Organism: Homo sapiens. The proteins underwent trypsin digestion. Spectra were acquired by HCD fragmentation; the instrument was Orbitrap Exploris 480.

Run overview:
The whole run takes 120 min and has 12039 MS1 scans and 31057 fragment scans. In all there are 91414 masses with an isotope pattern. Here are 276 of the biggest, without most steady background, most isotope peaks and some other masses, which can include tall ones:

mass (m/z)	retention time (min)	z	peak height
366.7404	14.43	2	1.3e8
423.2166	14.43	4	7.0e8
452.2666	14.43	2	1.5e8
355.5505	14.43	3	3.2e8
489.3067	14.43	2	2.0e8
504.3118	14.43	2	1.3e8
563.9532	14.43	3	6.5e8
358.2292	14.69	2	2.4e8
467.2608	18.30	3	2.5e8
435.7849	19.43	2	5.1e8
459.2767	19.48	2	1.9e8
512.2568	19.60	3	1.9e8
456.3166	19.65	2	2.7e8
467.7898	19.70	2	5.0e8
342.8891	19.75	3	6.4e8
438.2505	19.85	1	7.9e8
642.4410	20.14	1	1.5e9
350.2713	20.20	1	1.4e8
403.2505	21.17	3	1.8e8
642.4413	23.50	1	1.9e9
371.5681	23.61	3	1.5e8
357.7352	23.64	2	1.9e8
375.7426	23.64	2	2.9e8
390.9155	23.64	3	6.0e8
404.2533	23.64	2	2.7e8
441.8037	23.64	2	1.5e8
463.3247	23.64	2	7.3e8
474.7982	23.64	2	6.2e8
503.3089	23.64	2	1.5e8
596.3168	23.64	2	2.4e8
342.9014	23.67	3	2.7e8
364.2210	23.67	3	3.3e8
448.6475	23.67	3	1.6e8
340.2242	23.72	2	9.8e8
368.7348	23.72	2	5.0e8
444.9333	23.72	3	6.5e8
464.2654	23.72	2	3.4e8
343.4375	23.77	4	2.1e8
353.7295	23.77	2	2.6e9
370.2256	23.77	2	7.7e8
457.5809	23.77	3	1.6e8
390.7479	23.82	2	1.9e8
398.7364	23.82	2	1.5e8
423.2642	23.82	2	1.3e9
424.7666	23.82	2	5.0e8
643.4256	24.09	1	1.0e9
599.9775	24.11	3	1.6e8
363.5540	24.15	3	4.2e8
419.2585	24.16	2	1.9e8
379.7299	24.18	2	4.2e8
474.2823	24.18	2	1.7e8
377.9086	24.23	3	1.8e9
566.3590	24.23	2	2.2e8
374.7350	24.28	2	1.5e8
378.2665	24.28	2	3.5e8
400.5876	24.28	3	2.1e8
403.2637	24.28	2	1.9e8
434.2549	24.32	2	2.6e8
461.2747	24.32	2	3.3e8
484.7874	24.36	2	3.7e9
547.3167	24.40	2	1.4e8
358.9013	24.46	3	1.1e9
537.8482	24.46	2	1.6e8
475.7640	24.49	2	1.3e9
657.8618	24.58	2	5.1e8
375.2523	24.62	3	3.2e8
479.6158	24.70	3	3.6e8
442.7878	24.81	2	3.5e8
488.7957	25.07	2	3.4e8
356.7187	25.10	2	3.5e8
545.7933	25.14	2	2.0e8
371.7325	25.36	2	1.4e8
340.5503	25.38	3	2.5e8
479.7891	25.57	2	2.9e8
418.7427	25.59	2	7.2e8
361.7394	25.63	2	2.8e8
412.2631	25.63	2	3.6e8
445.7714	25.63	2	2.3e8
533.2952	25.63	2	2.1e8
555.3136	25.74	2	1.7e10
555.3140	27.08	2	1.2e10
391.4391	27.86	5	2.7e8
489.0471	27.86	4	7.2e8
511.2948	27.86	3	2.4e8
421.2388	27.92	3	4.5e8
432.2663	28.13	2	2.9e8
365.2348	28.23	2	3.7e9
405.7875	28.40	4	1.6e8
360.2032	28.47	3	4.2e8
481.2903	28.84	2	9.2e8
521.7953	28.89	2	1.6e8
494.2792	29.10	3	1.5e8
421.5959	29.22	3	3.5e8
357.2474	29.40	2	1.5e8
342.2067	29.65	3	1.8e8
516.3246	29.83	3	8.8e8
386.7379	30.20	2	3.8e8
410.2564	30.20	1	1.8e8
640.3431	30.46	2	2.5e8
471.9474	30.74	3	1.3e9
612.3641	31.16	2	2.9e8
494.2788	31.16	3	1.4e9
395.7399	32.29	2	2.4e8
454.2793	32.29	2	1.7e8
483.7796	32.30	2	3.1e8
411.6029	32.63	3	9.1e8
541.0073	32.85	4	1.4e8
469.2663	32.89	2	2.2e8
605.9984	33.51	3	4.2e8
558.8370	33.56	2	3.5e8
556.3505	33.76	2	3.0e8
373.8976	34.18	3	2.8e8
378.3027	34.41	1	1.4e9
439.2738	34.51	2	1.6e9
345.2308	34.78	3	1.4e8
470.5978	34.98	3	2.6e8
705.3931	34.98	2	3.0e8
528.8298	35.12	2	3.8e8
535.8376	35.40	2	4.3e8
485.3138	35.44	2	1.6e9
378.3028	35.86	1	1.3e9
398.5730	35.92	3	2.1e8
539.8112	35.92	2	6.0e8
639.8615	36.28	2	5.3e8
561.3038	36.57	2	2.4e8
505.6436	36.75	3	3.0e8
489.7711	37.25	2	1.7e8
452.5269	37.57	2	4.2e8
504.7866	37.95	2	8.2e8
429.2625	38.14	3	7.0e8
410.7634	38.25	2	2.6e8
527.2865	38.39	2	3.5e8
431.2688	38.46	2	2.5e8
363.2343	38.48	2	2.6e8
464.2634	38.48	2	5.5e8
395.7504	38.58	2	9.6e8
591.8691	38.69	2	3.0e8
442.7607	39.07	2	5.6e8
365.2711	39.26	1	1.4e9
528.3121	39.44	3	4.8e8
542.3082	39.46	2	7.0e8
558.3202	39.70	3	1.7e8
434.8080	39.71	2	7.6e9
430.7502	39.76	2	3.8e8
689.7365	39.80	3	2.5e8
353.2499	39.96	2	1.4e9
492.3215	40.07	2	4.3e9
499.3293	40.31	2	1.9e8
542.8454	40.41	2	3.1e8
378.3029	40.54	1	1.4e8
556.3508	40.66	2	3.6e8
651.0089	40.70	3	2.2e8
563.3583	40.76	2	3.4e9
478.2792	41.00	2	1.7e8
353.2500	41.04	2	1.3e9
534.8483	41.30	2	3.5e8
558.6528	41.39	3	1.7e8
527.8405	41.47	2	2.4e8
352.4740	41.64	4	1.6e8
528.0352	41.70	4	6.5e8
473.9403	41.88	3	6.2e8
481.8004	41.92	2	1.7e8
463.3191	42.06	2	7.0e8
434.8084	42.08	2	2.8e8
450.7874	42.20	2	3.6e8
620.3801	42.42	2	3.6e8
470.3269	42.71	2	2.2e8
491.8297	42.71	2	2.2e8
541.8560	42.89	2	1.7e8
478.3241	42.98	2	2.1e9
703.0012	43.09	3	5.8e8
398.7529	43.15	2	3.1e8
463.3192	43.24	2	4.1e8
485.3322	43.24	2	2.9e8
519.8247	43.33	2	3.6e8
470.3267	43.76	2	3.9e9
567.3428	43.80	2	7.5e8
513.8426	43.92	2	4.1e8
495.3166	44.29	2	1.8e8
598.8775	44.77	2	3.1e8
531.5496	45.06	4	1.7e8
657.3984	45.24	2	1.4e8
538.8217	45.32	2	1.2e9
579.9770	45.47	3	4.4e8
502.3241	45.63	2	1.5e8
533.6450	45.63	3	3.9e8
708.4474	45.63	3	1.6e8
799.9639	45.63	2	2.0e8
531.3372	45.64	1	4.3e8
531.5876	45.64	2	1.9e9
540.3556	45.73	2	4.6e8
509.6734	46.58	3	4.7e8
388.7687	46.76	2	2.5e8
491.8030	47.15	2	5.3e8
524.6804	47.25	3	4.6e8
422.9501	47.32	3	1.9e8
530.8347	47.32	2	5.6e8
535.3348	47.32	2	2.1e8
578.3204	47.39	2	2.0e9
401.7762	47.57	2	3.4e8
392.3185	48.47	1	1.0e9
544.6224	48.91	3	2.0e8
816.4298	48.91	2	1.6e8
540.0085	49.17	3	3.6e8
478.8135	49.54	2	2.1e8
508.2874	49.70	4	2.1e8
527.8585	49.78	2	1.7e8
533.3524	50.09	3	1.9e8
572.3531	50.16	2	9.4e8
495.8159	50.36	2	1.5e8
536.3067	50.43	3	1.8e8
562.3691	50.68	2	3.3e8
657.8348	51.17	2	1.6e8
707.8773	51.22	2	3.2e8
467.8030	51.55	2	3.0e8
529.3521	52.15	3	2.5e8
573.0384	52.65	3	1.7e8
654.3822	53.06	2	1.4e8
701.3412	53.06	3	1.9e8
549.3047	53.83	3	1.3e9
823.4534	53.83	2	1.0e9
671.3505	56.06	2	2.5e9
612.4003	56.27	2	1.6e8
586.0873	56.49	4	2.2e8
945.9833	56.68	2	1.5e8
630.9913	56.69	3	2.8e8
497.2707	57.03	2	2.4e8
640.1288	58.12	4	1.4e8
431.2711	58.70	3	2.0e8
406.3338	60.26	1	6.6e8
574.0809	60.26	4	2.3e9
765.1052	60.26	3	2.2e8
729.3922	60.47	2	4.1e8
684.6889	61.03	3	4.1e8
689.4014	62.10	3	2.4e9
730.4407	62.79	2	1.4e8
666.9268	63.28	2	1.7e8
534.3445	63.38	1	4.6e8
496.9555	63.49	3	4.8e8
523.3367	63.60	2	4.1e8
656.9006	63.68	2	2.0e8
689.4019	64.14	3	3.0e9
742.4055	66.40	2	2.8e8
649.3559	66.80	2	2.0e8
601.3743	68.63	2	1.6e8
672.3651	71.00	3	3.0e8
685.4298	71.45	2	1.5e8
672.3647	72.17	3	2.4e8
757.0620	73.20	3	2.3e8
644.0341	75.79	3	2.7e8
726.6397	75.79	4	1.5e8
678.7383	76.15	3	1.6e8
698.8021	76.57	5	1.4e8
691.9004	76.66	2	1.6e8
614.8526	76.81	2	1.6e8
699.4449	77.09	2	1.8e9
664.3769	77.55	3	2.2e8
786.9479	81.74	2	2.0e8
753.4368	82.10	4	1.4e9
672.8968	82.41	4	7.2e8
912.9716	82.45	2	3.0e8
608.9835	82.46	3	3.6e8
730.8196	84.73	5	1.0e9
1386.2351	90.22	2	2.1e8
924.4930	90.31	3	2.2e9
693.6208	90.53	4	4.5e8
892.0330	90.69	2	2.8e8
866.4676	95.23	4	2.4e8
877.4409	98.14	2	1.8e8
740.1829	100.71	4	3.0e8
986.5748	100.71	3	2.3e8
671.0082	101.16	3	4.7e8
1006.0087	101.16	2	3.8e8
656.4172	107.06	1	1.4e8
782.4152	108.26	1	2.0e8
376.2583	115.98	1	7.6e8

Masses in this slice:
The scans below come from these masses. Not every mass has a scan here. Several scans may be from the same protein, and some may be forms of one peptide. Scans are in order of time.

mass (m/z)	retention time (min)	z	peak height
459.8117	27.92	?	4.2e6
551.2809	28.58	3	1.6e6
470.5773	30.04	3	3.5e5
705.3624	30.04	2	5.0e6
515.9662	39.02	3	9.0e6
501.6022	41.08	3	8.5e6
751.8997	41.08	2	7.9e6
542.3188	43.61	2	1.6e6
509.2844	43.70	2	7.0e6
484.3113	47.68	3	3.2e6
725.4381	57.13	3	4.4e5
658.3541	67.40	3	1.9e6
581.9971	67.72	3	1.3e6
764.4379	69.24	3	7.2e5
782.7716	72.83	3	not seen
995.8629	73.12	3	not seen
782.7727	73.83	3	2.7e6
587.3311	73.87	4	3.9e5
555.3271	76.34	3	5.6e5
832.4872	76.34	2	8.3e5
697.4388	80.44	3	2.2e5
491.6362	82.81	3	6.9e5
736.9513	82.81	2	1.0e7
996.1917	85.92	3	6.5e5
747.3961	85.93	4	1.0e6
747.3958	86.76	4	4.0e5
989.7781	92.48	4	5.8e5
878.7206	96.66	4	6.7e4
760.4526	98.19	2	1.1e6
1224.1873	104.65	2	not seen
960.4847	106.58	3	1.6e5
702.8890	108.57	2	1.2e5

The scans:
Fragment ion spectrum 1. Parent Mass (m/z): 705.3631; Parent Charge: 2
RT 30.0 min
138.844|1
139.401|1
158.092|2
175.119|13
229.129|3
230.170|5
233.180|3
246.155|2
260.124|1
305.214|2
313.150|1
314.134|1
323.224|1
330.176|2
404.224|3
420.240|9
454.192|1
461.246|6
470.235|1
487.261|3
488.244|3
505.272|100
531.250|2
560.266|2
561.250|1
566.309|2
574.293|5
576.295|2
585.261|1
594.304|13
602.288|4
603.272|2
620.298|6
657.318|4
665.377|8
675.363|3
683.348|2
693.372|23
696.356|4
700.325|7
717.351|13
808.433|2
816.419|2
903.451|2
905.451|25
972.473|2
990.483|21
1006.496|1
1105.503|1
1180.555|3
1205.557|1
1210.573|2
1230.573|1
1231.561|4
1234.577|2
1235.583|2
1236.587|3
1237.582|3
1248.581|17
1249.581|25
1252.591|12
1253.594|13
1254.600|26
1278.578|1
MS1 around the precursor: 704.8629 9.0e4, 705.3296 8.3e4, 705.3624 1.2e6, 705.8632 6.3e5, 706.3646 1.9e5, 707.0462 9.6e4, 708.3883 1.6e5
Ranked matches: {"[TMTpro]-DSSVPN[Deamidated]TGTAR": "almost certain"}
Protein: Complement C5 (C5, P01031)
Labelled peaks: 158.092 -> y1-NH3+, 175.119 -> y1+, 229.129 -> y2-NH3+, 246.155 -> y2+, 260.124 -> int TGT, 305.214 -> cleaved tag, 314.134 -> int PN[Deamidated]T, 330.176 -> y3-NH3+, 404.224 -> y4+, 420.240 -> b1+, 487.261 -> y5-H2O+, 488.244 -> y5-NH3+, 505.272 -> y5+, 566.309 -> a3+, 576.295 -> b3-H2O+, 594.304 -> b3+, 602.288 -> y6-H2O+, 603.272 -> y6-NH3+, 620.298 -> y6+, 665.377 -> a4+, 675.363 -> b4-H2O+, 693.372 -> b4+, 696.356 -> parent-H2O++, 700.325 -> y7-NH3+, 717.351 -> y7+, 816.419 -> y8+, 903.451 -> y9+, 905.451 -> b6+, 972.473 -> y10-H2O+, 990.483 -> y10+, 1006.496 -> b7+

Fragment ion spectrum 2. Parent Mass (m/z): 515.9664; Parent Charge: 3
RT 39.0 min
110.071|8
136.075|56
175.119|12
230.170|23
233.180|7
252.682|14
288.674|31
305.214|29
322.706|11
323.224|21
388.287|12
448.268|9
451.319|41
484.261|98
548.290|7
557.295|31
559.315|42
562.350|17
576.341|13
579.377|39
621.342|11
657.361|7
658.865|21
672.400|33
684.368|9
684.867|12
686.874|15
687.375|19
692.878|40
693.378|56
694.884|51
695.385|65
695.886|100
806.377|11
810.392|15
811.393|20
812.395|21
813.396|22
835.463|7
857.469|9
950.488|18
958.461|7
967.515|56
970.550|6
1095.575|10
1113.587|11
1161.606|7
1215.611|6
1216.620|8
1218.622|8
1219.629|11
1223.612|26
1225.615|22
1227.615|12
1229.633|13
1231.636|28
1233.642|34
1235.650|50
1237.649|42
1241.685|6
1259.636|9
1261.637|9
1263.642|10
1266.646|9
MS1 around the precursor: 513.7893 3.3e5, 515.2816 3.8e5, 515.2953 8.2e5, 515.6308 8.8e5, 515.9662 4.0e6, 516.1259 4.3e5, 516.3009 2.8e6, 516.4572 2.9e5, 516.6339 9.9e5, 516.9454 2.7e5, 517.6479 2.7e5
Ranked matches: {"[TMTpro]-RDIYDQK[TMTpro]": "highly likely"}
Protein: Calponin-3 (CNN3, Q15417)
Labelled peaks: 136.075 -> imm(Y), 288.674 -> b2++, 305.214 -> cleaved tag, 451.319 -> y1+, 484.261 -> b5++, 548.290 -> b6++, 559.315 -> b2-NH3+, 562.350 -> y2-NH3+, 576.341 -> b2+, 579.377 -> y2+, 672.400 -> b3-NH3+, 835.463 -> b4-NH3+, 857.469 -> y4+, 950.488 -> b5-NH3+, 967.515 -> b5+, 970.550 -> y5+, 1095.575 -> b6+

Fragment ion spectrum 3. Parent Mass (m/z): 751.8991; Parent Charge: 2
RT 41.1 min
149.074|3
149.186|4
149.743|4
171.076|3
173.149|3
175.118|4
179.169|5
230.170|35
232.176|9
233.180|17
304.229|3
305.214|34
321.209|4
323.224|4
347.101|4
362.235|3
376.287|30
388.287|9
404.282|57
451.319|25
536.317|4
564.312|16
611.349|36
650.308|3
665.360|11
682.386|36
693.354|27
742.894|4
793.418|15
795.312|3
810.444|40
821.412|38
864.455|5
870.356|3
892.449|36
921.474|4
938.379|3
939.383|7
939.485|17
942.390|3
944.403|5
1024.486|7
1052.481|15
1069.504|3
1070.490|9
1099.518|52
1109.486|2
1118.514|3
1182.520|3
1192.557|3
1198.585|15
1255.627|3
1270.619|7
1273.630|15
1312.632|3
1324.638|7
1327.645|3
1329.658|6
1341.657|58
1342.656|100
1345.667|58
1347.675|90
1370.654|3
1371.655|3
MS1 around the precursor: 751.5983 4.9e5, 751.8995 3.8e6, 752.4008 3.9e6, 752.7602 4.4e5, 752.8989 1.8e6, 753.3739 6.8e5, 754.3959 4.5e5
Ranked matches: {"[TMTpro]-VC[Carbamidomethyl]EGAAC[Carbamidomethyl]K[TMTpro]": "almost certain"}
Protein: Complement C5 (C5, P01031)
Labelled peaks: 305.214 -> cleaved tag, 347.101 -> int C[Carbamidomethyl]EG, 376.287 -> a1+, 404.282 -> b1+, 451.319 -> y1+, 536.317 -> a2+, 564.312 -> b2+, 611.349 -> y2+, 665.360 -> a3+, 682.386 -> y3+, 693.354 -> b3+, 742.894 -> parent-H2O++, 793.418 -> y5-NH3+, 810.444 -> y5+, 821.412 -> b5+, 864.455 -> a6+, 892.449 -> b6+, 921.474 -> y6-H2O+, 939.485 -> y6+, 1024.486 -> a7+, 1052.481 -> b7+, 1099.518 -> y7+

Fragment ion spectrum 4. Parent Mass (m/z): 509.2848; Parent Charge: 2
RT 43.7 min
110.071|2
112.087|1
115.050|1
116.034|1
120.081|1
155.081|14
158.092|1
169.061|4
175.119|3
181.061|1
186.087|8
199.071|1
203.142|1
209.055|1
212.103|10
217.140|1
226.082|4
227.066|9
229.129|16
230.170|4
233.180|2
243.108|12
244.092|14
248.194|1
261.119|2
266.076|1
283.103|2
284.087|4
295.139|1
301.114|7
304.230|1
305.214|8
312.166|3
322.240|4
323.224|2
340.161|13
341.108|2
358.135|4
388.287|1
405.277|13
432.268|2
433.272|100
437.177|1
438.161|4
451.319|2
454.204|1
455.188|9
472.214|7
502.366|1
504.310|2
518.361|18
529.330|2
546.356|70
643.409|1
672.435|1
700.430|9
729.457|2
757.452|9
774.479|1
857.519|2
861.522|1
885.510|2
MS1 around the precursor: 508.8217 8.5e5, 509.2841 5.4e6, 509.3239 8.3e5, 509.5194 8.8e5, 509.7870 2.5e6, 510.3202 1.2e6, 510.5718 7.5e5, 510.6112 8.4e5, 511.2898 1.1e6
Ranked matches: {"[TMTpro]-QLPGGQN": "almost certain"}
Protein: Complement C5 (C5, P01031)
Labelled peaks: 115.050 -> y1-H2O+, 116.034 -> y1-NH3+, 155.081 -> int PG, 158.092 -> int GQ-CO, 186.087 -> int GQ, 212.103 -> int PGG, 243.108 -> y2-H2O+, 244.092 -> y2-NH3+, 261.119 -> y2+, 301.114 -> y3-NH3+, 305.214 -> cleaved tag, 340.161 -> int PGGQ, 358.135 -> y4-NH3+, 405.277 -> a1+, 433.272 -> b1+, 455.188 -> y5-NH3+, 472.214 -> y5+, 518.361 -> a2+, 529.330 -> b2-NH3+, 546.356 -> b2+, 643.409 -> b3+, 672.435 -> a4+, 700.430 -> b4+, 729.457 -> a5+, 757.452 -> b5+, 857.519 -> a6+, 885.510 -> b6+

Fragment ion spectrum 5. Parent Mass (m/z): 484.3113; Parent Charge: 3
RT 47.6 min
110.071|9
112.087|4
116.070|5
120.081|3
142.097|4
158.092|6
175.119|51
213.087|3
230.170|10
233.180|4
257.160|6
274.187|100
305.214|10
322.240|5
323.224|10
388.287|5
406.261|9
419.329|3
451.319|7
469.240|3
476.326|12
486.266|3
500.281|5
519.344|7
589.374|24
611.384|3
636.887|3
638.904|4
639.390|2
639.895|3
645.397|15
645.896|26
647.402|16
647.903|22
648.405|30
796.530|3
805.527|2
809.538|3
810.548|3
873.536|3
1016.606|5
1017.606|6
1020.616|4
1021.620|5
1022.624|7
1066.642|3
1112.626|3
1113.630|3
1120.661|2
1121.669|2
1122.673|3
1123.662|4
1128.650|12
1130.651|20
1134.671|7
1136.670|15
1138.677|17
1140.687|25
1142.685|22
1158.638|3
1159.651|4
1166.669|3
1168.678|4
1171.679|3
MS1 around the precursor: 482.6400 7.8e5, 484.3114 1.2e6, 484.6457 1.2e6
Ranked matches: {"[TMTpro]-TLK[TMTpro]PEVR": "highly likely"}
Protein: E3 SUMO-protein ligase PIAS4 (PIAS4, Q8N2W9)
Labelled peaks: 112.087 -> imm(R-NH3), 158.092 -> y1-NH3+, 175.119 -> y1+, 257.160 -> y2-NH3+, 274.187 -> y2+, 305.214 -> cleaved tag, 406.261 -> b1+, 476.326 -> b3++, 500.281 -> y4+, 519.344 -> b2+, 589.374 -> b5++, 638.904 -> b6++

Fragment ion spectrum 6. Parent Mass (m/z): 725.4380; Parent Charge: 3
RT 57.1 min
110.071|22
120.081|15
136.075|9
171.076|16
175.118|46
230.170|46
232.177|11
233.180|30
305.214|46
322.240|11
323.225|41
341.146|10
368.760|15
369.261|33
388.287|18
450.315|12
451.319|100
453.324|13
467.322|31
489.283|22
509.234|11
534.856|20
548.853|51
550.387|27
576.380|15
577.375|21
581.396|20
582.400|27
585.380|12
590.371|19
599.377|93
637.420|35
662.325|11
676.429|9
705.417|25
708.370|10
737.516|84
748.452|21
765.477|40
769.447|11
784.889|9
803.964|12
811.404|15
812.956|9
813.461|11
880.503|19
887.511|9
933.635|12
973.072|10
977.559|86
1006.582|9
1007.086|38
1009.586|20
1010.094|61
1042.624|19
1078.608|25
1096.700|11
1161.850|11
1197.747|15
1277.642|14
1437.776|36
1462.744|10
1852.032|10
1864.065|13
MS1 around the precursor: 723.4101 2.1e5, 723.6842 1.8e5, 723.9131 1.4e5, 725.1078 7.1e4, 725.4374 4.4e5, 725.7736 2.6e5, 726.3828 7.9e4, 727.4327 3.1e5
Ranked matches: {"[TMTpro]-K[TMTpro]PVYTPDQSVK[TMTpro]": "almost certain"}
Protein: Complement C5 (C5, P01031)
Labelled peaks: 136.075 -> imm(Y), 305.214 -> cleaved tag, 341.146 -> int PDQ, 369.261 -> b1++, 451.319 -> y1+, 467.322 -> b3++, 489.283 -> y6++, 548.853 -> b4++, 550.387 -> y2+, 590.371 -> b5-H2O++, 599.377 -> b5++, 637.420 -> y3+, 705.417 -> b7++, 737.516 -> b1+, 748.452 -> y4-NH3+, 765.477 -> y4+, 769.447 -> b8++, 803.964 -> b9-H2O++, 812.956 -> b9++, 813.461 -> b9++ M+1, 880.503 -> y5+, 933.635 -> b3+, 977.559 -> y6+, 1078.608 -> y7+, 1096.700 -> b4+, 1197.747 -> b5+, 1437.776 -> y10+

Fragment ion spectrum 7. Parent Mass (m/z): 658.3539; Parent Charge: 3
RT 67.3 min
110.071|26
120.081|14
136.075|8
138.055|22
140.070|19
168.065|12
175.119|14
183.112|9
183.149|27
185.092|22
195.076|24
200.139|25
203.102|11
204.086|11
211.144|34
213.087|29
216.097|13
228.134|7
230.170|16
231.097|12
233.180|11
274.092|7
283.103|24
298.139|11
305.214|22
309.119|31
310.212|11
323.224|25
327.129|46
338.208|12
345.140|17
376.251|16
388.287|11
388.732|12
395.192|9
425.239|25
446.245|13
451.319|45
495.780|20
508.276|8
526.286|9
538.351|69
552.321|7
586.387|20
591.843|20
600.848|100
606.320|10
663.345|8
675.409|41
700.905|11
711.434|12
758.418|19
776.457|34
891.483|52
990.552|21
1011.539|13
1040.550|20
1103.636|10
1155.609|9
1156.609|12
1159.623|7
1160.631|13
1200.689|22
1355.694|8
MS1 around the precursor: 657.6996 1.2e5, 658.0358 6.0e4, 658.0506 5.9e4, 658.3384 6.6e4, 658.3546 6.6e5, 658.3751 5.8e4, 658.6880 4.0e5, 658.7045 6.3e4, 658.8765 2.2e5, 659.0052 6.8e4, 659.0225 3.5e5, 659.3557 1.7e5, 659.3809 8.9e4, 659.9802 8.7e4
Ranked matches: {"ETNLDSLPLVDTHSK[TMTpro]": "almost certain"}
Protein: Vimentin (VIM, P08670)
Labelled peaks: 110.071 -> imm(H), 183.149 -> int LP-CO, 200.139 -> int NL-CO, 203.102 -> a2+, 211.144 -> int LP, 213.087 -> b2-H2O+, 216.097 -> int TN, 228.134 -> int NL, 231.097 -> b2+, 305.214 -> cleaved tag, 310.212 -> int PLV, 327.129 -> b3-H2O+, 338.208 -> y3++, 345.140 -> b3+, 388.732 -> y4++, 425.239 -> int PLVD, 446.245 -> y5++, 451.319 -> y1+, 495.780 -> y6++, 526.286 -> int PLVDT, 538.351 -> y2+, 552.321 -> y7++, 591.843 -> y8-H2O++, 600.848 -> y8++, 663.345 -> int PLVDTH, 675.409 -> y3+, 700.905 -> y10++, 758.418 -> y11++, 776.457 -> y4+, 891.483 -> y5+, 990.552 -> y6+, 1103.636 -> y7+, 1200.689 -> y8+

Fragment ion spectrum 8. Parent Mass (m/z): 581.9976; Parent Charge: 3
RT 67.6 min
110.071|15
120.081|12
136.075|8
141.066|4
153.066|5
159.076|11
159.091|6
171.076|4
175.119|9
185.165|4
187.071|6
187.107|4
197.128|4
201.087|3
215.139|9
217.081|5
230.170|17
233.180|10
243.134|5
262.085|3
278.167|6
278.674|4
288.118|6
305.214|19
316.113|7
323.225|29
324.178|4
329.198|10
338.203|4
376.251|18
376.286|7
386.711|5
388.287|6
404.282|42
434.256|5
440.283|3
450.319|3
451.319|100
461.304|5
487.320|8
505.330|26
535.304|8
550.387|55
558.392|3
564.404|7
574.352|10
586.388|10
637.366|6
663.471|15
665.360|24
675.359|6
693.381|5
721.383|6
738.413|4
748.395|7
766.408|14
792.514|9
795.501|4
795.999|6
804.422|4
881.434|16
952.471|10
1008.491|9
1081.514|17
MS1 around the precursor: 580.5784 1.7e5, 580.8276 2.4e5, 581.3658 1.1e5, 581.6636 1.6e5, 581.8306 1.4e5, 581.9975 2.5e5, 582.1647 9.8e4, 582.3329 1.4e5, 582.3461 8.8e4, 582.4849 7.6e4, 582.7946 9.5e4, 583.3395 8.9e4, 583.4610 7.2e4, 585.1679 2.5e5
Ranked matches: {"[TMTpro]-VTC[Carbamidomethyl]TN[Deamidated]AELVK[TMTpro]": "almost certain"}
Protein: Complement C5 (C5, P01031)
Labelled peaks: 159.076 -> int N[Deamidated]A-CO, 187.071 -> int N[Deamidated]A, 201.087 -> int AE, 215.139 -> int EL-CO, 217.081 -> int TN[Deamidated], 243.134 -> int EL, 262.085 -> int TC[Carbamidomethyl], 288.118 -> int TN[Deamidated]A, 305.214 -> cleaved tag, 316.113 -> int N[Deamidated]AE, 376.286 -> a1+, 404.282 -> b1+, 451.319 -> y1+, 487.320 -> b2-H2O+, 505.330 -> b2+, 550.387 -> y2+, 637.366 -> a3+, 663.471 -> y3+, 665.360 -> b3+, 738.413 -> a4+, 748.395 -> b4-H2O+, 766.408 -> b4+, 792.514 -> y4+, 881.434 -> b5+, 952.471 -> b6+, 1081.514 -> b7+

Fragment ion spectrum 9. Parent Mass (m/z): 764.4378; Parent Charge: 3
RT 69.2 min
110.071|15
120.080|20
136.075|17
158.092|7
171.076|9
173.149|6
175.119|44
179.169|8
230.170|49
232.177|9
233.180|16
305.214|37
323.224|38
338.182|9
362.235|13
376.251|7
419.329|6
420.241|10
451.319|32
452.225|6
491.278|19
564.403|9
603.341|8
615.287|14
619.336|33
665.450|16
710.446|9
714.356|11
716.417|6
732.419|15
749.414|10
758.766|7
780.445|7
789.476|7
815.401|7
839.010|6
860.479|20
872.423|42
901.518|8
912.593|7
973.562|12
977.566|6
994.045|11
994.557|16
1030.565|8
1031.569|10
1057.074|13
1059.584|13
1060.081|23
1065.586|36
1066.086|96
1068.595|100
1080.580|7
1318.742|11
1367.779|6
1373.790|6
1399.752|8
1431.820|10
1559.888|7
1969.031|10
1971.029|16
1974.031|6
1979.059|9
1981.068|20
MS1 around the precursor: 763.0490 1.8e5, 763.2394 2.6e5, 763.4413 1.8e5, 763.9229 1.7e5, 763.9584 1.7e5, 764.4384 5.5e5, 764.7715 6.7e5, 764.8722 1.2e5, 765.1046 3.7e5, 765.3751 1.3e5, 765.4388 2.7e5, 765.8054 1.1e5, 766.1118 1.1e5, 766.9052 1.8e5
Ranked matches: not identified

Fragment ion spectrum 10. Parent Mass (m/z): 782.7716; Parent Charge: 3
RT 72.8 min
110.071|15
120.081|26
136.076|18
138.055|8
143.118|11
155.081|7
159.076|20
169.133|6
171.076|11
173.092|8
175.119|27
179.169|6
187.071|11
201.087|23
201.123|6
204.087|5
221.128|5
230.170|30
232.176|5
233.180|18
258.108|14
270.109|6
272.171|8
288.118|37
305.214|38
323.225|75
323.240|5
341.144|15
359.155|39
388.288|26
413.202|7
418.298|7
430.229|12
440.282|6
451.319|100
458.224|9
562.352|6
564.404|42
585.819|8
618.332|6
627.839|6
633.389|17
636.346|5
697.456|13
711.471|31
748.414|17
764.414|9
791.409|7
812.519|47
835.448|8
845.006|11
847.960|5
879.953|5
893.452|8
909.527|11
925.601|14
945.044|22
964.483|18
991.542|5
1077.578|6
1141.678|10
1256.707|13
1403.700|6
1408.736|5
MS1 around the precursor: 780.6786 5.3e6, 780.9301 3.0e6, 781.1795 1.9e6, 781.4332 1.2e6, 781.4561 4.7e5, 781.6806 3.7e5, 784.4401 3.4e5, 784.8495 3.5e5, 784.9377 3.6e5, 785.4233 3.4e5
Ranked matches: {"TGEAVAEK[TMTpro]DSEITFIK[TMTpro]": "almost certain"}
Protein: Complement C5 (C5, P01031)
Labelled peaks: 120.081 -> imm(F), 159.076 -> b2+, 173.092 -> int EA-CO, 187.071 -> int GE, 201.087 -> int EA, 258.108 -> int GEA, 270.109 -> b3-H2O+, 288.118 -> b3+, 305.214 -> cleaved tag, 341.144 -> b4-H2O+, 359.155 -> b4+, 430.229 -> a5+, 451.319 -> y1+, 458.224 -> b5+, 562.352 -> int EK[TMTpro], 564.404 -> y2+, 633.389 -> int AEK[TMTpro], 711.471 -> y3+, 748.414 -> int AEK[TMTpro]D, 764.414 -> int EK[TMTpro]DS, 812.519 -> y4+, 845.006 -> y9++, 909.527 -> y10++, 925.601 -> y5+, 945.044 -> y11++, 1141.678 -> y7+, 1256.707 -> y8+, 1403.700 -> b11-H2O+

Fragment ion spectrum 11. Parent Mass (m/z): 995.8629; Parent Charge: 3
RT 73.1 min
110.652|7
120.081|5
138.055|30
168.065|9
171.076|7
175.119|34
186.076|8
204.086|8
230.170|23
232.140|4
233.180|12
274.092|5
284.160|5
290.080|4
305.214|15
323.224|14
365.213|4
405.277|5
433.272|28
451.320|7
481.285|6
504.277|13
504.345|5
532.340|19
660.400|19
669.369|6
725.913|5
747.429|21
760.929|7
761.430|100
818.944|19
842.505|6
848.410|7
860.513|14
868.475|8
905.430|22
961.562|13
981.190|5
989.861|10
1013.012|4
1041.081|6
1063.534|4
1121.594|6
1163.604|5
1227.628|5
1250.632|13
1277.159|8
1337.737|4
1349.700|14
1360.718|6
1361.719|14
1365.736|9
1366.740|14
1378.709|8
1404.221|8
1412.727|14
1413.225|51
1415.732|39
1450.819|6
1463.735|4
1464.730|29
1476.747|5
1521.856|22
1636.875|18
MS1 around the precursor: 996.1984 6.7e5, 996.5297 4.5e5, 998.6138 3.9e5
Ranked matches: {"[TMTpro]-QVQSLTC[Carbamidomethyl]EVDALK[TMTpro]GTNESLER": "almost certain"}
Protein: Vimentin (VIM, P08670)
Labelled peaks: 175.119 -> y1+, 290.080 -> int C[Carbamidomethyl]E, 305.214 -> cleaved tag, 405.277 -> a1+, 433.272 -> b1+, 504.277 -> y4+, 504.345 -> a2+, 532.340 -> b2+, 660.400 -> b3+, 669.369 -> y9++, 725.913 -> y10++, 747.429 -> b4+, 761.430 -> y11++, 818.944 -> y12++, 842.505 -> b5-H2O+, 848.410 -> y7+, 860.513 -> b5+, 868.475 -> y13++, 905.430 -> y8+, 961.562 -> b6+, 989.861 -> parent-H2O+++, 1013.012 -> y15++, 1041.081 -> b13++, 1063.534 -> y16++, 1121.594 -> b7+, 1163.604 -> y18++, 1227.628 -> y19++, 1250.632 -> b8+, 1277.159 -> y20++, 1337.737 -> y9+, 1349.700 -> b9+, 1450.819 -> y10+, 1464.730 -> b10+, 1521.856 -> y11+, 1636.875 -> y12+

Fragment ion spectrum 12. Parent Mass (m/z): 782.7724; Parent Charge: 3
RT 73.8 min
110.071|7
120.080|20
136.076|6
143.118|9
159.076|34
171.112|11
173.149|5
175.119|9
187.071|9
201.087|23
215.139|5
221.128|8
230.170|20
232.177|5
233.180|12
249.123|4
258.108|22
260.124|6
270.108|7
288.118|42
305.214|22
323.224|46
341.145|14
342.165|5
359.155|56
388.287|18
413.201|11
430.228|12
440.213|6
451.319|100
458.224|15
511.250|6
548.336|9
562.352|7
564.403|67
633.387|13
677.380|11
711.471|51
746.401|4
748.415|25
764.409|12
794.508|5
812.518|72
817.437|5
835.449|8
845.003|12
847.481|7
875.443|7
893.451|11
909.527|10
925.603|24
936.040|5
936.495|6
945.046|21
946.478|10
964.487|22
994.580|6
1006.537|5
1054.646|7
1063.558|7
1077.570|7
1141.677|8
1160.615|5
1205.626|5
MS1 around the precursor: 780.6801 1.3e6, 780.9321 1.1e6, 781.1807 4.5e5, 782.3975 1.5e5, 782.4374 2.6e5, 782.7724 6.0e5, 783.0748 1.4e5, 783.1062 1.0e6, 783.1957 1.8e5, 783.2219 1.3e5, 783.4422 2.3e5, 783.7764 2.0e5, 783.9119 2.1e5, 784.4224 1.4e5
The same precursor as scan 10. The peaks in common include that scan's y2+, y3+, y4+, y5+, y7+, y9++, y10++ and y11++.
Ranked matches: {"TGEAVAEK[TMTpro]DSEITFIK[TMTpro]": "almost certain"}
Protein: Complement C5 (C5, P01031)
Labelled peaks: 120.080 -> imm(F), 143.118 -> int AV-CO, 159.076 -> b2+, 171.112 -> int AV, 187.071 -> int GE, 201.087 -> int EA, 215.139 -> int IT, 221.128 -> int TF-CO, 249.123 -> int TF, 258.108 -> int GEA, 260.124 -> a3+, 270.108 -> b3-H2O+, 288.118 -> b3+, 305.214 -> cleaved tag, 341.145 -> b4-H2O+, 359.155 -> b4+, 430.228 -> a5+, 440.213 -> b5-H2O+, 451.319 -> y1+, 458.224 -> b5+, 511.250 -> b6-H2O+, 548.336 -> int K[TMTpro]D, 562.352 -> int EK[TMTpro], 564.403 -> y2+, 633.387 -> int AEK[TMTpro], 677.380 -> int EK[TMTpro]D, 711.471 -> y3+, 748.415 -> int AEK[TMTpro]D, 764.409 -> int EK[TMTpro]DS, 794.508 -> y4-H2O+, 812.518 -> y4+, 845.003 -> y9++, 909.527 -> y10++, 925.603 -> y5+, 936.040 -> y11-H2O++, 945.046 -> y11++, 994.580 -> y12++, 1054.646 -> y6+, 1141.677 -> y7+, 1205.626 -> b9+

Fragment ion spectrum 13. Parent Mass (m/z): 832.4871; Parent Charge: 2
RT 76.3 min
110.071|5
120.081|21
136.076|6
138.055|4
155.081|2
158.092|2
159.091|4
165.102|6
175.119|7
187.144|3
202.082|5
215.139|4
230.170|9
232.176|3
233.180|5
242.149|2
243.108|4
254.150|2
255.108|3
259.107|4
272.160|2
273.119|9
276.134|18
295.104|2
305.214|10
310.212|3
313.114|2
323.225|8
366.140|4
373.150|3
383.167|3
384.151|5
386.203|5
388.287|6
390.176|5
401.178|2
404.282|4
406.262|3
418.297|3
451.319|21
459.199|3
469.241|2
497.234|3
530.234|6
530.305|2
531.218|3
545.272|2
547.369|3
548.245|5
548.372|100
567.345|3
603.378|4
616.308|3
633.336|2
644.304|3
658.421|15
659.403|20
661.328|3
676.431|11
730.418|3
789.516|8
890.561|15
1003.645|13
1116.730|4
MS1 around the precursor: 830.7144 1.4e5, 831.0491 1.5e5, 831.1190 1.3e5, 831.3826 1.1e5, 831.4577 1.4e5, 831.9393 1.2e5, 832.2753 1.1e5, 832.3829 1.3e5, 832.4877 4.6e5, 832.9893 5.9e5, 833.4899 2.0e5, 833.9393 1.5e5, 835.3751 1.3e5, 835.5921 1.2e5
Ranked matches: {"FQNSAILTIQPK[TMTpro]": "almost certain"}
Protein: Complement C5 (C5, P01031)
Labelled peaks: 120.081 -> imm(F), 187.144 -> int LT-CO, 202.082 -> int NS, 215.139 -> int LT, 242.149 -> int IQ, 243.108 -> int QN, 254.150 -> int SAI-H2O, 255.108 -> int NSA-H2O, 259.107 -> b2-NH3+, 272.160 -> int SAI, 273.119 -> int NSA, 276.134 -> b2+, 305.214 -> cleaved tag, 373.150 -> b3-NH3+, 386.203 -> int NSAI, 390.176 -> b3+, 401.178 -> int QNSA, 451.319 -> y1+, 459.199 -> b4-H2O+, 530.234 -> b5-H2O+, 531.218 -> b5-NH3+, 548.245 -> b5+, 548.372 -> y2+, 633.336 -> a6+, 644.304 -> b6-NH3+, 658.421 -> y3-H2O+, 659.403 -> y3-NH3+, 661.328 -> b6+, 676.431 -> y3+, 789.516 -> y4+, 890.561 -> y5+, 1003.645 -> y6+, 1116.730 -> y7+

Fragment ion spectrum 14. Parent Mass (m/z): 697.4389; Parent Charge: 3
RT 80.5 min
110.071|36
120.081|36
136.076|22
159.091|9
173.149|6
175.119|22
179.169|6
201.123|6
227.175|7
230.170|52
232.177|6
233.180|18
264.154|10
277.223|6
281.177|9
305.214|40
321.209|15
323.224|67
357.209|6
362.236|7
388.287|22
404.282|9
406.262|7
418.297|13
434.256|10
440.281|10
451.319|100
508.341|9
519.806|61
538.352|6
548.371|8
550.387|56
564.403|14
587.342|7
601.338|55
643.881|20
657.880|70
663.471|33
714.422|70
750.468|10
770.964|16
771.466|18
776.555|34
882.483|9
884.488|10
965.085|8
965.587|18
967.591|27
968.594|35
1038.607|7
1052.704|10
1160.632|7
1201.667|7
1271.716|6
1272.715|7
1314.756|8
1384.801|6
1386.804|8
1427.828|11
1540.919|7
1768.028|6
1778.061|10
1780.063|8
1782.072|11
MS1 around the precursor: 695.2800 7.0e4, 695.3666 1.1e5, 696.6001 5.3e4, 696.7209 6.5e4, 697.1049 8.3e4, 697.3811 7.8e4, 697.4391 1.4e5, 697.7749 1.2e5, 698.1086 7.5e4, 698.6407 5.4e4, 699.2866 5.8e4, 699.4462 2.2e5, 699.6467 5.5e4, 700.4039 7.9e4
Ranked matches: {"[TMTpro]-EK[TMTpro]GDYILIVK[TMTpro]": "almost certain"}
Protein: Filamin-C (FLNC, Q14315)
Labelled peaks: 136.076 -> imm(Y), 227.175 -> int IL, 305.214 -> cleaved tag, 406.262 -> a1+, 434.256 -> b1+, 451.319 -> y1+, 519.806 -> b4++, 550.387 -> y2+, 601.338 -> b5++, 657.880 -> b6++, 663.471 -> y3+, 714.422 -> b7++, 770.964 -> b8++, 771.466 -> b8++ M+1, 776.555 -> y4+, 1038.607 -> b4+, 1052.704 -> y6+, 1201.667 -> b5+, 1314.756 -> b6+, 1427.828 -> b7+, 1540.919 -> b8+

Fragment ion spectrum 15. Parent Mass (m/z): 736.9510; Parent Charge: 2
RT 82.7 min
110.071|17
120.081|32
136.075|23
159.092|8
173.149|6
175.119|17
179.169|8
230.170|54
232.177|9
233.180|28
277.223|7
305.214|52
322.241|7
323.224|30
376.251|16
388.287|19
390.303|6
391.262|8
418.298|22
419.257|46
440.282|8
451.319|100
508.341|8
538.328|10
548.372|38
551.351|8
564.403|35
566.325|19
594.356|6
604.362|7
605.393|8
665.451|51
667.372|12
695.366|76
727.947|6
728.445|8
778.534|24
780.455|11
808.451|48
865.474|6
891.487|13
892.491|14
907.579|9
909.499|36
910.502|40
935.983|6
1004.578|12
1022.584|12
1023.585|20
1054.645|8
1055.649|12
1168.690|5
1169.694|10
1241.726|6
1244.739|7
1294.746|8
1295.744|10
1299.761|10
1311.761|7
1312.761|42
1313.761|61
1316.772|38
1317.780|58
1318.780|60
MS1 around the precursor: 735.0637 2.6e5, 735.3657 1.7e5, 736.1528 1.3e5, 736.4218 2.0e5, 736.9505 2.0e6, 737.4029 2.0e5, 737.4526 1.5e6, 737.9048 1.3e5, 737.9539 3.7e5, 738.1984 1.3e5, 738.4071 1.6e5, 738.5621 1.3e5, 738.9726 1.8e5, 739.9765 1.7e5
Ranked matches: {"[TMTpro]-NFEITIK[TMTpro]": "almost certain"}
Protein: Complement C5 (C5, P01031)
Labelled peaks: 120.081 -> imm(F), 305.214 -> cleaved tag, 391.262 -> a1+, 419.257 -> b1+, 451.319 -> y1+, 538.328 -> a2+, 564.403 -> y2+, 566.325 -> b2+, 665.451 -> y3+, 667.372 -> a3+, 695.366 -> b3+, 727.947 -> parent-H2O++, 728.445 -> parent-H2O++ M+1, 778.534 -> y4+, 780.455 -> a4+, 808.451 -> b4+, 891.487 -> b5-H2O+, 892.491 -> b5-H2O+ M+1, 907.579 -> y5+, 909.499 -> b5+, 910.502 -> b5+ M+1, 1004.578 -> b6-H2O+, 1022.584 -> b6+, 1054.645 -> y6+

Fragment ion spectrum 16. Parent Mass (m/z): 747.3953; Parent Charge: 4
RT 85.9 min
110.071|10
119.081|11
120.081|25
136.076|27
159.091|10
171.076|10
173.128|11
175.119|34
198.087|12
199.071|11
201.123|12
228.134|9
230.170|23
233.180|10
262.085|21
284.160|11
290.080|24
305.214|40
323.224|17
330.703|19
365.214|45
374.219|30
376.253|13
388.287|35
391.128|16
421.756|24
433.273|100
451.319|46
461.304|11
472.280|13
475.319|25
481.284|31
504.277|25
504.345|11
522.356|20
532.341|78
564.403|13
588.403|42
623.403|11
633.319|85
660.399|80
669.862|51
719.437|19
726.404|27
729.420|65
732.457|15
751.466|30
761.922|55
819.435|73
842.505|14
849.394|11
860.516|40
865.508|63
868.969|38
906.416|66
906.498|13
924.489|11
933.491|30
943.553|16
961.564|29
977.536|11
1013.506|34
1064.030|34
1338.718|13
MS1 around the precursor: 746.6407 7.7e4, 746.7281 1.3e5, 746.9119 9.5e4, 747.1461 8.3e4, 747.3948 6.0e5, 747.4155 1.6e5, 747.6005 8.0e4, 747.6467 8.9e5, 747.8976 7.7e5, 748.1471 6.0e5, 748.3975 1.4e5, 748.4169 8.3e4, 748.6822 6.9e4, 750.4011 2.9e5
Against scan 11, the neutral mass is about 0.99 Da heavier. Shared peaks include that scan's b1+, b2+, b3+, b5+, b6+, y1+ and y4+. Shifted by that mass, divided by the ion's charge: scan 11's y7+ to 849.394, y8+ to 906.416, y9+ to 1338.718, y9++ to 669.862, y10++ to 726.404.
Ranked matches: {"[TMTpro]-QVQSLTC[Carbamidomethyl]EVDALK[TMTpro]GTN[Deamidated]ESLER": "almost certain"}
Protein: Vimentin (VIM, P08670)
Labelled peaks: 173.128 -> int SL-CO, 175.119 -> y1+, 201.123 -> int SL, 228.134 -> int VQ, 262.085 -> int TC[Carbamidomethyl], 290.080 -> int C[Carbamidomethyl]E, 305.214 -> cleaved tag, 391.128 -> int TC[Carbamidomethyl]E, 433.273 -> b1+, 504.277 -> y4+, 504.345 -> a2+, 532.341 -> b2+, 633.319 -> y5+, 660.399 -> b3+, 669.862 -> y9++, 726.404 -> y10++, 729.420 -> b4-H2O+, 732.457 -> int DALK[TMTpro], 761.922 -> y11++, 819.435 -> y12++, 842.505 -> b5-H2O+, 849.394 -> y7+, 860.516 -> b5+, 868.969 -> y13++, 906.416 -> y8+, 924.489 -> y14-H2O++, 933.491 -> y14++, 943.553 -> b6-H2O+, 961.564 -> b6+, 1013.506 -> y15++, 1064.030 -> y16++, 1338.718 -> y9+

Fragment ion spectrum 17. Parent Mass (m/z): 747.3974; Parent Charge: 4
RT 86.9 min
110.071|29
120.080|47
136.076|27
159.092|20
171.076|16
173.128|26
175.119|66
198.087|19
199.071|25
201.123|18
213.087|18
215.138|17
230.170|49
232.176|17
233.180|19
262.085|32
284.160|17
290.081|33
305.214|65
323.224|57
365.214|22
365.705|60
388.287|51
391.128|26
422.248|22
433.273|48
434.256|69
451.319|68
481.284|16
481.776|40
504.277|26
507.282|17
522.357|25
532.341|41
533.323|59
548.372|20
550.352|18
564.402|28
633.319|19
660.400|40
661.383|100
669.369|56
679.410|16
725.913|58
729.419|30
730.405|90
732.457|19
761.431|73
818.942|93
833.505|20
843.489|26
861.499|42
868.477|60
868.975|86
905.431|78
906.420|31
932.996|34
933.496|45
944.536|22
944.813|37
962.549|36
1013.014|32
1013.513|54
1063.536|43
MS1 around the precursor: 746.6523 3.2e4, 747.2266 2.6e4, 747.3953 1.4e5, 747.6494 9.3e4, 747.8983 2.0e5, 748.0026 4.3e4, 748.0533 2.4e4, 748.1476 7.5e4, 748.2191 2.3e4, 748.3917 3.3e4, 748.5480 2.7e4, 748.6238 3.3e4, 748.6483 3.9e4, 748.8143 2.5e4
The same precursor as scan 16. A modification may sit on another residue here, which would move the fragments between the two sites. The peaks in common include that scan's y1+, y4+ and y5+.
Ranked matches: {"[TMTpro]-Q[Deamidated]VQSLTC[Carbamidomethyl]EVDALK[TMTpro]GTNESLER": "more likely than not", "[TMTpro]-QVQ[Deamidated]SLTC[Carbamidomethyl]EVDALK[TMTpro]GTNESLER": "less likely"}
Protein: Vimentin (VIM, P08670)
Labelled peaks (top candidate): 173.128 -> int SL-CO, 175.119 -> y1+, 201.123 -> int SL, 215.138 -> int LT, 262.085 -> int TC[Carbamidomethyl], 290.081 -> int C[Carbamidomethyl]E, 305.214 -> cleaved tag, 391.128 -> int TC[Carbamidomethyl]E, 434.256 -> b1+, 504.277 -> y4+, 533.323 -> b2+, 633.319 -> y5+, 661.383 -> b3+, 669.369 -> y9++, 725.913 -> y10++, 730.405 -> b4-H2O+, 732.457 -> int DALK[TMTpro], 761.431 -> y11++, 818.942 -> y12++, 833.505 -> a5+, 843.489 -> b5-H2O+, 861.499 -> b5+, 868.477 -> y13++, 868.975 -> y13++ M+1, 905.431 -> y8+, 932.996 -> y14++, 933.496 -> y14++ M+1, 944.536 -> b6-H2O+, 962.549 -> b6+, 1013.014 -> y15++, 1013.513 -> y15++ M+1, 1063.536 -> y16++

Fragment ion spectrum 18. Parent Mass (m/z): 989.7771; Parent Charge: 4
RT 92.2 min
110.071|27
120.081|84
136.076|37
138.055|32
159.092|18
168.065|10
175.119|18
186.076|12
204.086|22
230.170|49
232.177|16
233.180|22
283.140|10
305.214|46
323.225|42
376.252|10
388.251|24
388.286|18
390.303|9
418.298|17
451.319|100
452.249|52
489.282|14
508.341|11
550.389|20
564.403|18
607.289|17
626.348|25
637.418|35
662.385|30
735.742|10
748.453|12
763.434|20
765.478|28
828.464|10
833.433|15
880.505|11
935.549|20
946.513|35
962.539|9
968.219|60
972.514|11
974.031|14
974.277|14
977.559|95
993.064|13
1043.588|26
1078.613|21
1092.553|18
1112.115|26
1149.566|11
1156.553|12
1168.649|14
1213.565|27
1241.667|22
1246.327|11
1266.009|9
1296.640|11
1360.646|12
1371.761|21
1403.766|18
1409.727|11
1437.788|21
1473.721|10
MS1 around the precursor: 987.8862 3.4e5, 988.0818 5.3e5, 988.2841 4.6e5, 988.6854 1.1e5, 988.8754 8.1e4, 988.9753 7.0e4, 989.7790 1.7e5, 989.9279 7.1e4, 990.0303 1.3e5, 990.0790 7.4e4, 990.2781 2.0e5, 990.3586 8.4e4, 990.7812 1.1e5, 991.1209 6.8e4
Against scan 6, this peptide measures about 1781.79 Da heavier. The peaks in common include that scan's y2+, y3+, y4+, y5+, y6+, y6++, y7+ and y10+.
Ranked matches: {"[TMTpro]-M[Oxidation]PITYDN[Deamidated]GFLFIHTDK[TMTpro]PVYTPDQSVK[TMTpro]": "highly likely"}
Protein: Complement C5 (C5, P01031)
Labelled peaks: 110.071 -> imm(H), 120.081 -> imm(F), 136.076 -> imm(Y), 305.214 -> cleaved tag, 451.319 -> y1+, 452.249 -> b1+, 489.282 -> y6++, 550.389 -> y2+, 637.418 -> y3+, 662.385 -> b3+, 748.453 -> y4-NH3+, 763.434 -> b4+, 765.478 -> y4+, 828.464 -> y16+++, 880.505 -> y5+, 935.549 -> y11++, 977.559 -> y6+, 993.064 -> y12++, 1043.588 -> y13++, 1078.613 -> y7+, 1092.553 -> b7-CH4SO+, 1112.115 -> y14++, 1149.566 -> b8-CH4SO+, 1156.553 -> b7+, 1168.649 -> y15++, 1213.565 -> b8+, 1241.667 -> y8+, 1296.640 -> b9-CH4SO+, 1360.646 -> b9+, 1409.727 -> b10-CH4SO+, 1437.788 -> y10+, 1473.721 -> b10+

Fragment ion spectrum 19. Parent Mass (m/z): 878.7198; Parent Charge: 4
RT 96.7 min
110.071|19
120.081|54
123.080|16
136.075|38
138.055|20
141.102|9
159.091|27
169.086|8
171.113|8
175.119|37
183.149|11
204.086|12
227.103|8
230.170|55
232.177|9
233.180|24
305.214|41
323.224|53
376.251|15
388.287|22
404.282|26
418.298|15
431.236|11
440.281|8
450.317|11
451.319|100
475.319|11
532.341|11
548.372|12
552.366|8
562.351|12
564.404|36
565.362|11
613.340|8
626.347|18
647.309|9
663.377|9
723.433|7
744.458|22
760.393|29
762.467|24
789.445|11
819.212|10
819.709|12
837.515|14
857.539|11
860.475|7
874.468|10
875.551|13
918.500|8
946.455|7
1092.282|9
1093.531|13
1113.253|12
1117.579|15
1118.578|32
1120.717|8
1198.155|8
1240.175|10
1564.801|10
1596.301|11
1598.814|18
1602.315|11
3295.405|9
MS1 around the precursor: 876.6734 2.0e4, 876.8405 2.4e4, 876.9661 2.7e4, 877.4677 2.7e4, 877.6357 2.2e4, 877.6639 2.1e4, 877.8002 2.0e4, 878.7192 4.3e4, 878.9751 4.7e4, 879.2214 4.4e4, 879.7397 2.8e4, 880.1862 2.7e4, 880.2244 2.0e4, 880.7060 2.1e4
Ranked matches: {"[TMTpro]-NLQEAEEWYK[TMTpro]SK[TMTpro]FADLSEAANR": "highly likely"}
Protein: Vimentin (VIM, P08670)
Labelled peaks: 120.081 -> imm(F), 136.075 -> imm(Y), 159.091 -> imm(W), 175.119 -> y1+, 305.214 -> cleaved tag, 431.236 -> y4+, 532.341 -> b2+, 647.309 -> y6+, 760.393 -> y7+, 789.445 -> b4+, 860.475 -> b5+, 874.468 -> parent-NH3++++, 946.455 -> y9+, 1093.531 -> y10+, 1113.253 -> b21+++

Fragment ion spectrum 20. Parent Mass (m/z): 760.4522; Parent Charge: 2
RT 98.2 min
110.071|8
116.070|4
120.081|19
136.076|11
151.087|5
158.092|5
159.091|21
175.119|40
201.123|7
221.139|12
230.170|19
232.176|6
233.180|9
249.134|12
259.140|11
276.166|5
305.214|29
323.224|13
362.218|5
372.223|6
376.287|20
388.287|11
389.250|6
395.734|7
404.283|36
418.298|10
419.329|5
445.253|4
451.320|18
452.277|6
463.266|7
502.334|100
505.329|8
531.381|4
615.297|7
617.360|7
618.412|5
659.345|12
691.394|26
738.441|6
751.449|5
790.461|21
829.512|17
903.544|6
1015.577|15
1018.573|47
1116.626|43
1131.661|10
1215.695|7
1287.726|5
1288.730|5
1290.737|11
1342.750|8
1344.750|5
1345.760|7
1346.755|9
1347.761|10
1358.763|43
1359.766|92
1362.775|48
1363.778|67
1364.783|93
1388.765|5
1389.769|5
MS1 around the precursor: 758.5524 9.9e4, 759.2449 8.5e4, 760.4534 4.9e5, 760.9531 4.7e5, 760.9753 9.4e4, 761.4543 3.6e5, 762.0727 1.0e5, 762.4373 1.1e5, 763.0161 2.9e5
Ranked matches: {"[TMTpro]-VTGEVLDILTR": "almost certain"}
Protein: Flotillin-1 (FLOT1, O75955)
Labelled peaks: 158.092 -> y1-NH3+, 175.119 -> y1+, 259.140 -> y2-NH3+, 276.166 -> y2+, 305.214 -> cleaved tag, 372.223 -> y3-NH3+, 376.287 -> a1+, 389.250 -> y3+, 404.283 -> b1+, 502.334 -> y4+, 505.329 -> b2+, 617.360 -> y5+, 691.394 -> b4+, 751.449 -> parent-H2O++, 790.461 -> b5+, 829.512 -> y7+, 903.544 -> b6+, 1015.577 -> y9+, 1018.573 -> b7+, 1116.626 -> y10+, 1131.661 -> b8+

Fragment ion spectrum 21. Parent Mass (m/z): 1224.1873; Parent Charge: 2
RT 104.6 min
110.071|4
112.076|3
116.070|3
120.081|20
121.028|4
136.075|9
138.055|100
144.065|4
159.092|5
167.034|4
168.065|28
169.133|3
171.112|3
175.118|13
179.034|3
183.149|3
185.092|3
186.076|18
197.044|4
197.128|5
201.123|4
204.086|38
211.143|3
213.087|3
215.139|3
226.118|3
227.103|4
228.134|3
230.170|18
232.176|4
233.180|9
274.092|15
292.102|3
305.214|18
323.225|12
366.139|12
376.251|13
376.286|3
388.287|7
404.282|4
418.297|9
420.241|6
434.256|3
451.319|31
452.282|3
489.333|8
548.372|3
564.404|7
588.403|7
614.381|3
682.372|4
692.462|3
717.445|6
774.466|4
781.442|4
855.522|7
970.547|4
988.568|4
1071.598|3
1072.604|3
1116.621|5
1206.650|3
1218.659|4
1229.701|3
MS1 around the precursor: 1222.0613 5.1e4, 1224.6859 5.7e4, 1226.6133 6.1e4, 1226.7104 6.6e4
Ranked matches: {"[TMTpro]-ALVEGVDQLFTDYQIK[TMTpro]": "almost certain"}
Protein: Complement C5 (C5, P01031)
Labelled peaks: 120.081 -> imm(F), 136.075 -> imm(Y), 305.214 -> cleaved tag, 376.251 -> b1+, 451.319 -> y1+, 489.333 -> b2+, 564.404 -> y2+, 588.403 -> b3+, 692.462 -> y3+, 717.445 -> b4+, 774.466 -> b5+, 855.522 -> y4+, 970.547 -> y5+, 988.568 -> b7+, 1071.598 -> y6+, 1072.604 -> y6+ M+1, 1116.621 -> b8+, 1218.659 -> y7+, 1229.701 -> b9+

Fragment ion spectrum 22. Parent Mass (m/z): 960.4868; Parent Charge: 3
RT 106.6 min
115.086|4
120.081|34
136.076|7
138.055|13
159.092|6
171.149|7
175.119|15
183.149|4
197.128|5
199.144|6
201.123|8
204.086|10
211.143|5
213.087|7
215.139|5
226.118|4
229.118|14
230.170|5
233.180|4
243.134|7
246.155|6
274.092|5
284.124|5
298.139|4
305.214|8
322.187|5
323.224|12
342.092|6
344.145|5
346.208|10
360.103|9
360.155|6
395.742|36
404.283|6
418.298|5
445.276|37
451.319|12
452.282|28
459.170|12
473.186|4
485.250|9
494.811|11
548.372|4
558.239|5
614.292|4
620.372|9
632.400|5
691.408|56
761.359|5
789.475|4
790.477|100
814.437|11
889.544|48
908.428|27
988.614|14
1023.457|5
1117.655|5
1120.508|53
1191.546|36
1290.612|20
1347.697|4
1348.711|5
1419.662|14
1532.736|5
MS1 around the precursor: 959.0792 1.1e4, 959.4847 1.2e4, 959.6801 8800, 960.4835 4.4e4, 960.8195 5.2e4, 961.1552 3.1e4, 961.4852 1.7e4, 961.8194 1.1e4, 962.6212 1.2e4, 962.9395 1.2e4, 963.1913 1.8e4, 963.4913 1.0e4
Ranked matches: {"[TMTpro]-FPAAVVVEDDLEVAPDFFEYFR": "almost certain"}
Protein: Alpha-1,3-mannosyl-glycoprotein 2-beta-N-acetylglucosaminyltransferase (MGAT1, P26572)
Labelled peaks: 120.081 -> imm(F), 136.076 -> imm(Y), 171.149 -> int VV-CO, 175.119 -> y1+, 199.144 -> int VV, 201.123 -> int VE-CO, 213.087 -> int PD, 215.139 -> int LE-CO, 229.118 -> int VE, 243.134 -> int LE, 284.124 -> int APD, 305.214 -> cleaved tag, 322.187 -> y2+, 342.092 -> int EDD-H2O, 344.145 -> int VED, 360.103 -> int EDD, 360.155 -> int PDF, 452.282 -> b1+, 459.170 -> int VEDD, 473.186 -> int EDDL, 485.250 -> y3+, 614.292 -> y4+, 620.372 -> b3+, 691.408 -> b4+, 761.359 -> y5+, 790.477 -> b5+, 889.544 -> b6+, 908.428 -> y6+, 988.614 -> b7+, 1023.457 -> y7+, 1117.655 -> b8+, 1120.508 -> y8+, 1191.546 -> y9+, 1290.612 -> y10+, 1347.697 -> b10+, 1348.711 -> b10+ M+1, 1419.662 -> y11+, 1532.736 -> y12+

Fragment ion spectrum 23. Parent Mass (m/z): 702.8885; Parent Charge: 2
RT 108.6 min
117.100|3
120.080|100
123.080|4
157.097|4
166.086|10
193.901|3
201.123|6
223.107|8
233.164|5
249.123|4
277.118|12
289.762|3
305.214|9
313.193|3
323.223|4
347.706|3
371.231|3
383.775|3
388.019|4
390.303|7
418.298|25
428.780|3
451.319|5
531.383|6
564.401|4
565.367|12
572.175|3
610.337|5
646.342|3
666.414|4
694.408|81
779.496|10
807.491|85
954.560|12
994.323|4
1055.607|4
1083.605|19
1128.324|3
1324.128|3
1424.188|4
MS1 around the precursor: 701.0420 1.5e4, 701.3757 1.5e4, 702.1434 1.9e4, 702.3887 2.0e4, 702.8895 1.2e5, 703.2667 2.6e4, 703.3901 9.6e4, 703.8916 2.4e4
Ranked matches: {"[TMTpro]-IFELFEVGF": "almost certain"}
Protein: Complement C5 (C5, P01031)
Labelled peaks: 120.080 -> imm(F), 157.097 -> int VG, 166.086 -> y1+, 223.107 -> y2+, 249.123 -> int FE-CO, 277.118 -> int FE, 305.214 -> cleaved tag, 390.303 -> a1+, 418.298 -> b1+, 565.367 -> b2+, 666.414 -> a3+, 694.408 -> b3+, 779.496 -> a4+, 807.491 -> b4+, 954.560 -> b5+, 1055.607 -> a6+, 1083.605 -> b6+

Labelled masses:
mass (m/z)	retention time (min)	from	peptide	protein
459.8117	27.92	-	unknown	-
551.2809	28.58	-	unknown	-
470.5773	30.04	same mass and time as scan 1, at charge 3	[TMTpro]-DSSVPN[Deamidated]TGTAR	C5
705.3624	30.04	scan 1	[TMTpro]-DSSVPN[Deamidated]TGTAR	C5
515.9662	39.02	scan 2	[TMTpro]-RDIYDQK[TMTpro]	CNN3
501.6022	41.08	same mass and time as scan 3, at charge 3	[TMTpro]-VC[Carbamidomethyl]EGAAC[Carbamidomethyl]K[TMTpro]	C5
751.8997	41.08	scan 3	[TMTpro]-VC[Carbamidomethyl]EGAAC[Carbamidomethyl]K[TMTpro]	C5
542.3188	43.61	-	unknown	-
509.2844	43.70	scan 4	[TMTpro]-QLPGGQN	C5
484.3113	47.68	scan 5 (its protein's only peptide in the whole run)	[TMTpro]-TLK[TMTpro]PEVR	PIAS4 (rests on one peptide)
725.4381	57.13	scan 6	[TMTpro]-K[TMTpro]PVYTPDQSVK[TMTpro]	C5
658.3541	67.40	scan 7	ETNLDSLPLVDTHSK[TMTpro]	VIM
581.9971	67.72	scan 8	[TMTpro]-VTC[Carbamidomethyl]TN[Deamidated]AELVK[TMTpro]	C5
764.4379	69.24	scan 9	unknown	-
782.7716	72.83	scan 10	TGEAVAEK[TMTpro]DSEITFIK[TMTpro]	C5
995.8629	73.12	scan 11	[TMTpro]-QVQSLTC[Carbamidomethyl]EVDALK[TMTpro]GTNESLER	VIM
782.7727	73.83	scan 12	TGEAVAEK[TMTpro]DSEITFIK[TMTpro]	C5
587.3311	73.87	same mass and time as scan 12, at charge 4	TGEAVAEK[TMTpro]DSEITFIK[TMTpro]	C5
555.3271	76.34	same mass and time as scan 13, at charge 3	FQNSAILTIQPK[TMTpro]	C5
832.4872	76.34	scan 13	FQNSAILTIQPK[TMTpro]	C5
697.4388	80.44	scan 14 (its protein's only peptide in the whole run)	[TMTpro]-EK[TMTpro]GDYILIVK[TMTpro]	FLNC (rests on one peptide)
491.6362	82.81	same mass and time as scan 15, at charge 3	[TMTpro]-NFEITIK[TMTpro]	C5
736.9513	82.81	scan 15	[TMTpro]-NFEITIK[TMTpro]	C5
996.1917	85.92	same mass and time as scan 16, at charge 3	[TMTpro]-QVQSLTC[Carbamidomethyl]EVDALK[TMTpro]GTN[Deamidated]ESLER	VIM
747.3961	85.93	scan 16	[TMTpro]-QVQSLTC[Carbamidomethyl]EVDALK[TMTpro]GTN[Deamidated]ESLER	VIM
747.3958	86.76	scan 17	[TMTpro]-Q[Deamidated]VQSLTC[Carbamidomethyl]EVDALK[TMTpro]GTNESLER (site uncertain)	VIM
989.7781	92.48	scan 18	[TMTpro]-M[Oxidation]PITYDN[Deamidated]GFLFIHTDK[TMTpro]PVYTPDQSVK[TMTpro]	C5
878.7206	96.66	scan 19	[TMTpro]-NLQEAEEWYK[TMTpro]SK[TMTpro]FADLSEAANR	VIM
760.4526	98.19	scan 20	[TMTpro]-VTGEVLDILTR	FLOT1
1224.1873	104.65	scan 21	[TMTpro]-ALVEGVDQLFTDYQIK[TMTpro]	C5
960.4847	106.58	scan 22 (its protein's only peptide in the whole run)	[TMTpro]-FPAAVVVEDDLEVAPDFFEYFR	MGAT1 (rests on one peptide)
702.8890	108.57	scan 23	[TMTpro]-IFELFEVGF	C5

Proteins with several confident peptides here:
- Scans 1, 3, 4, 6, 8, 10, 12, 13, 15, 18, 21 and 23: 11 peptides of Complement C5 (C5, P01031). These scans cover residues 79-97, 117-142, 245-251, 1236-1246, 1441-1456, 1479-1487, 1519-1526, 1587-1602 and 1604-1613 of its 1676 residues.
- Scans 7, 11, 16, 17 and 19: 3 peptides of Vimentin (VIM, P08670). These scans cover residues 283-304, 322-342 and 425-439 of its 466 residues.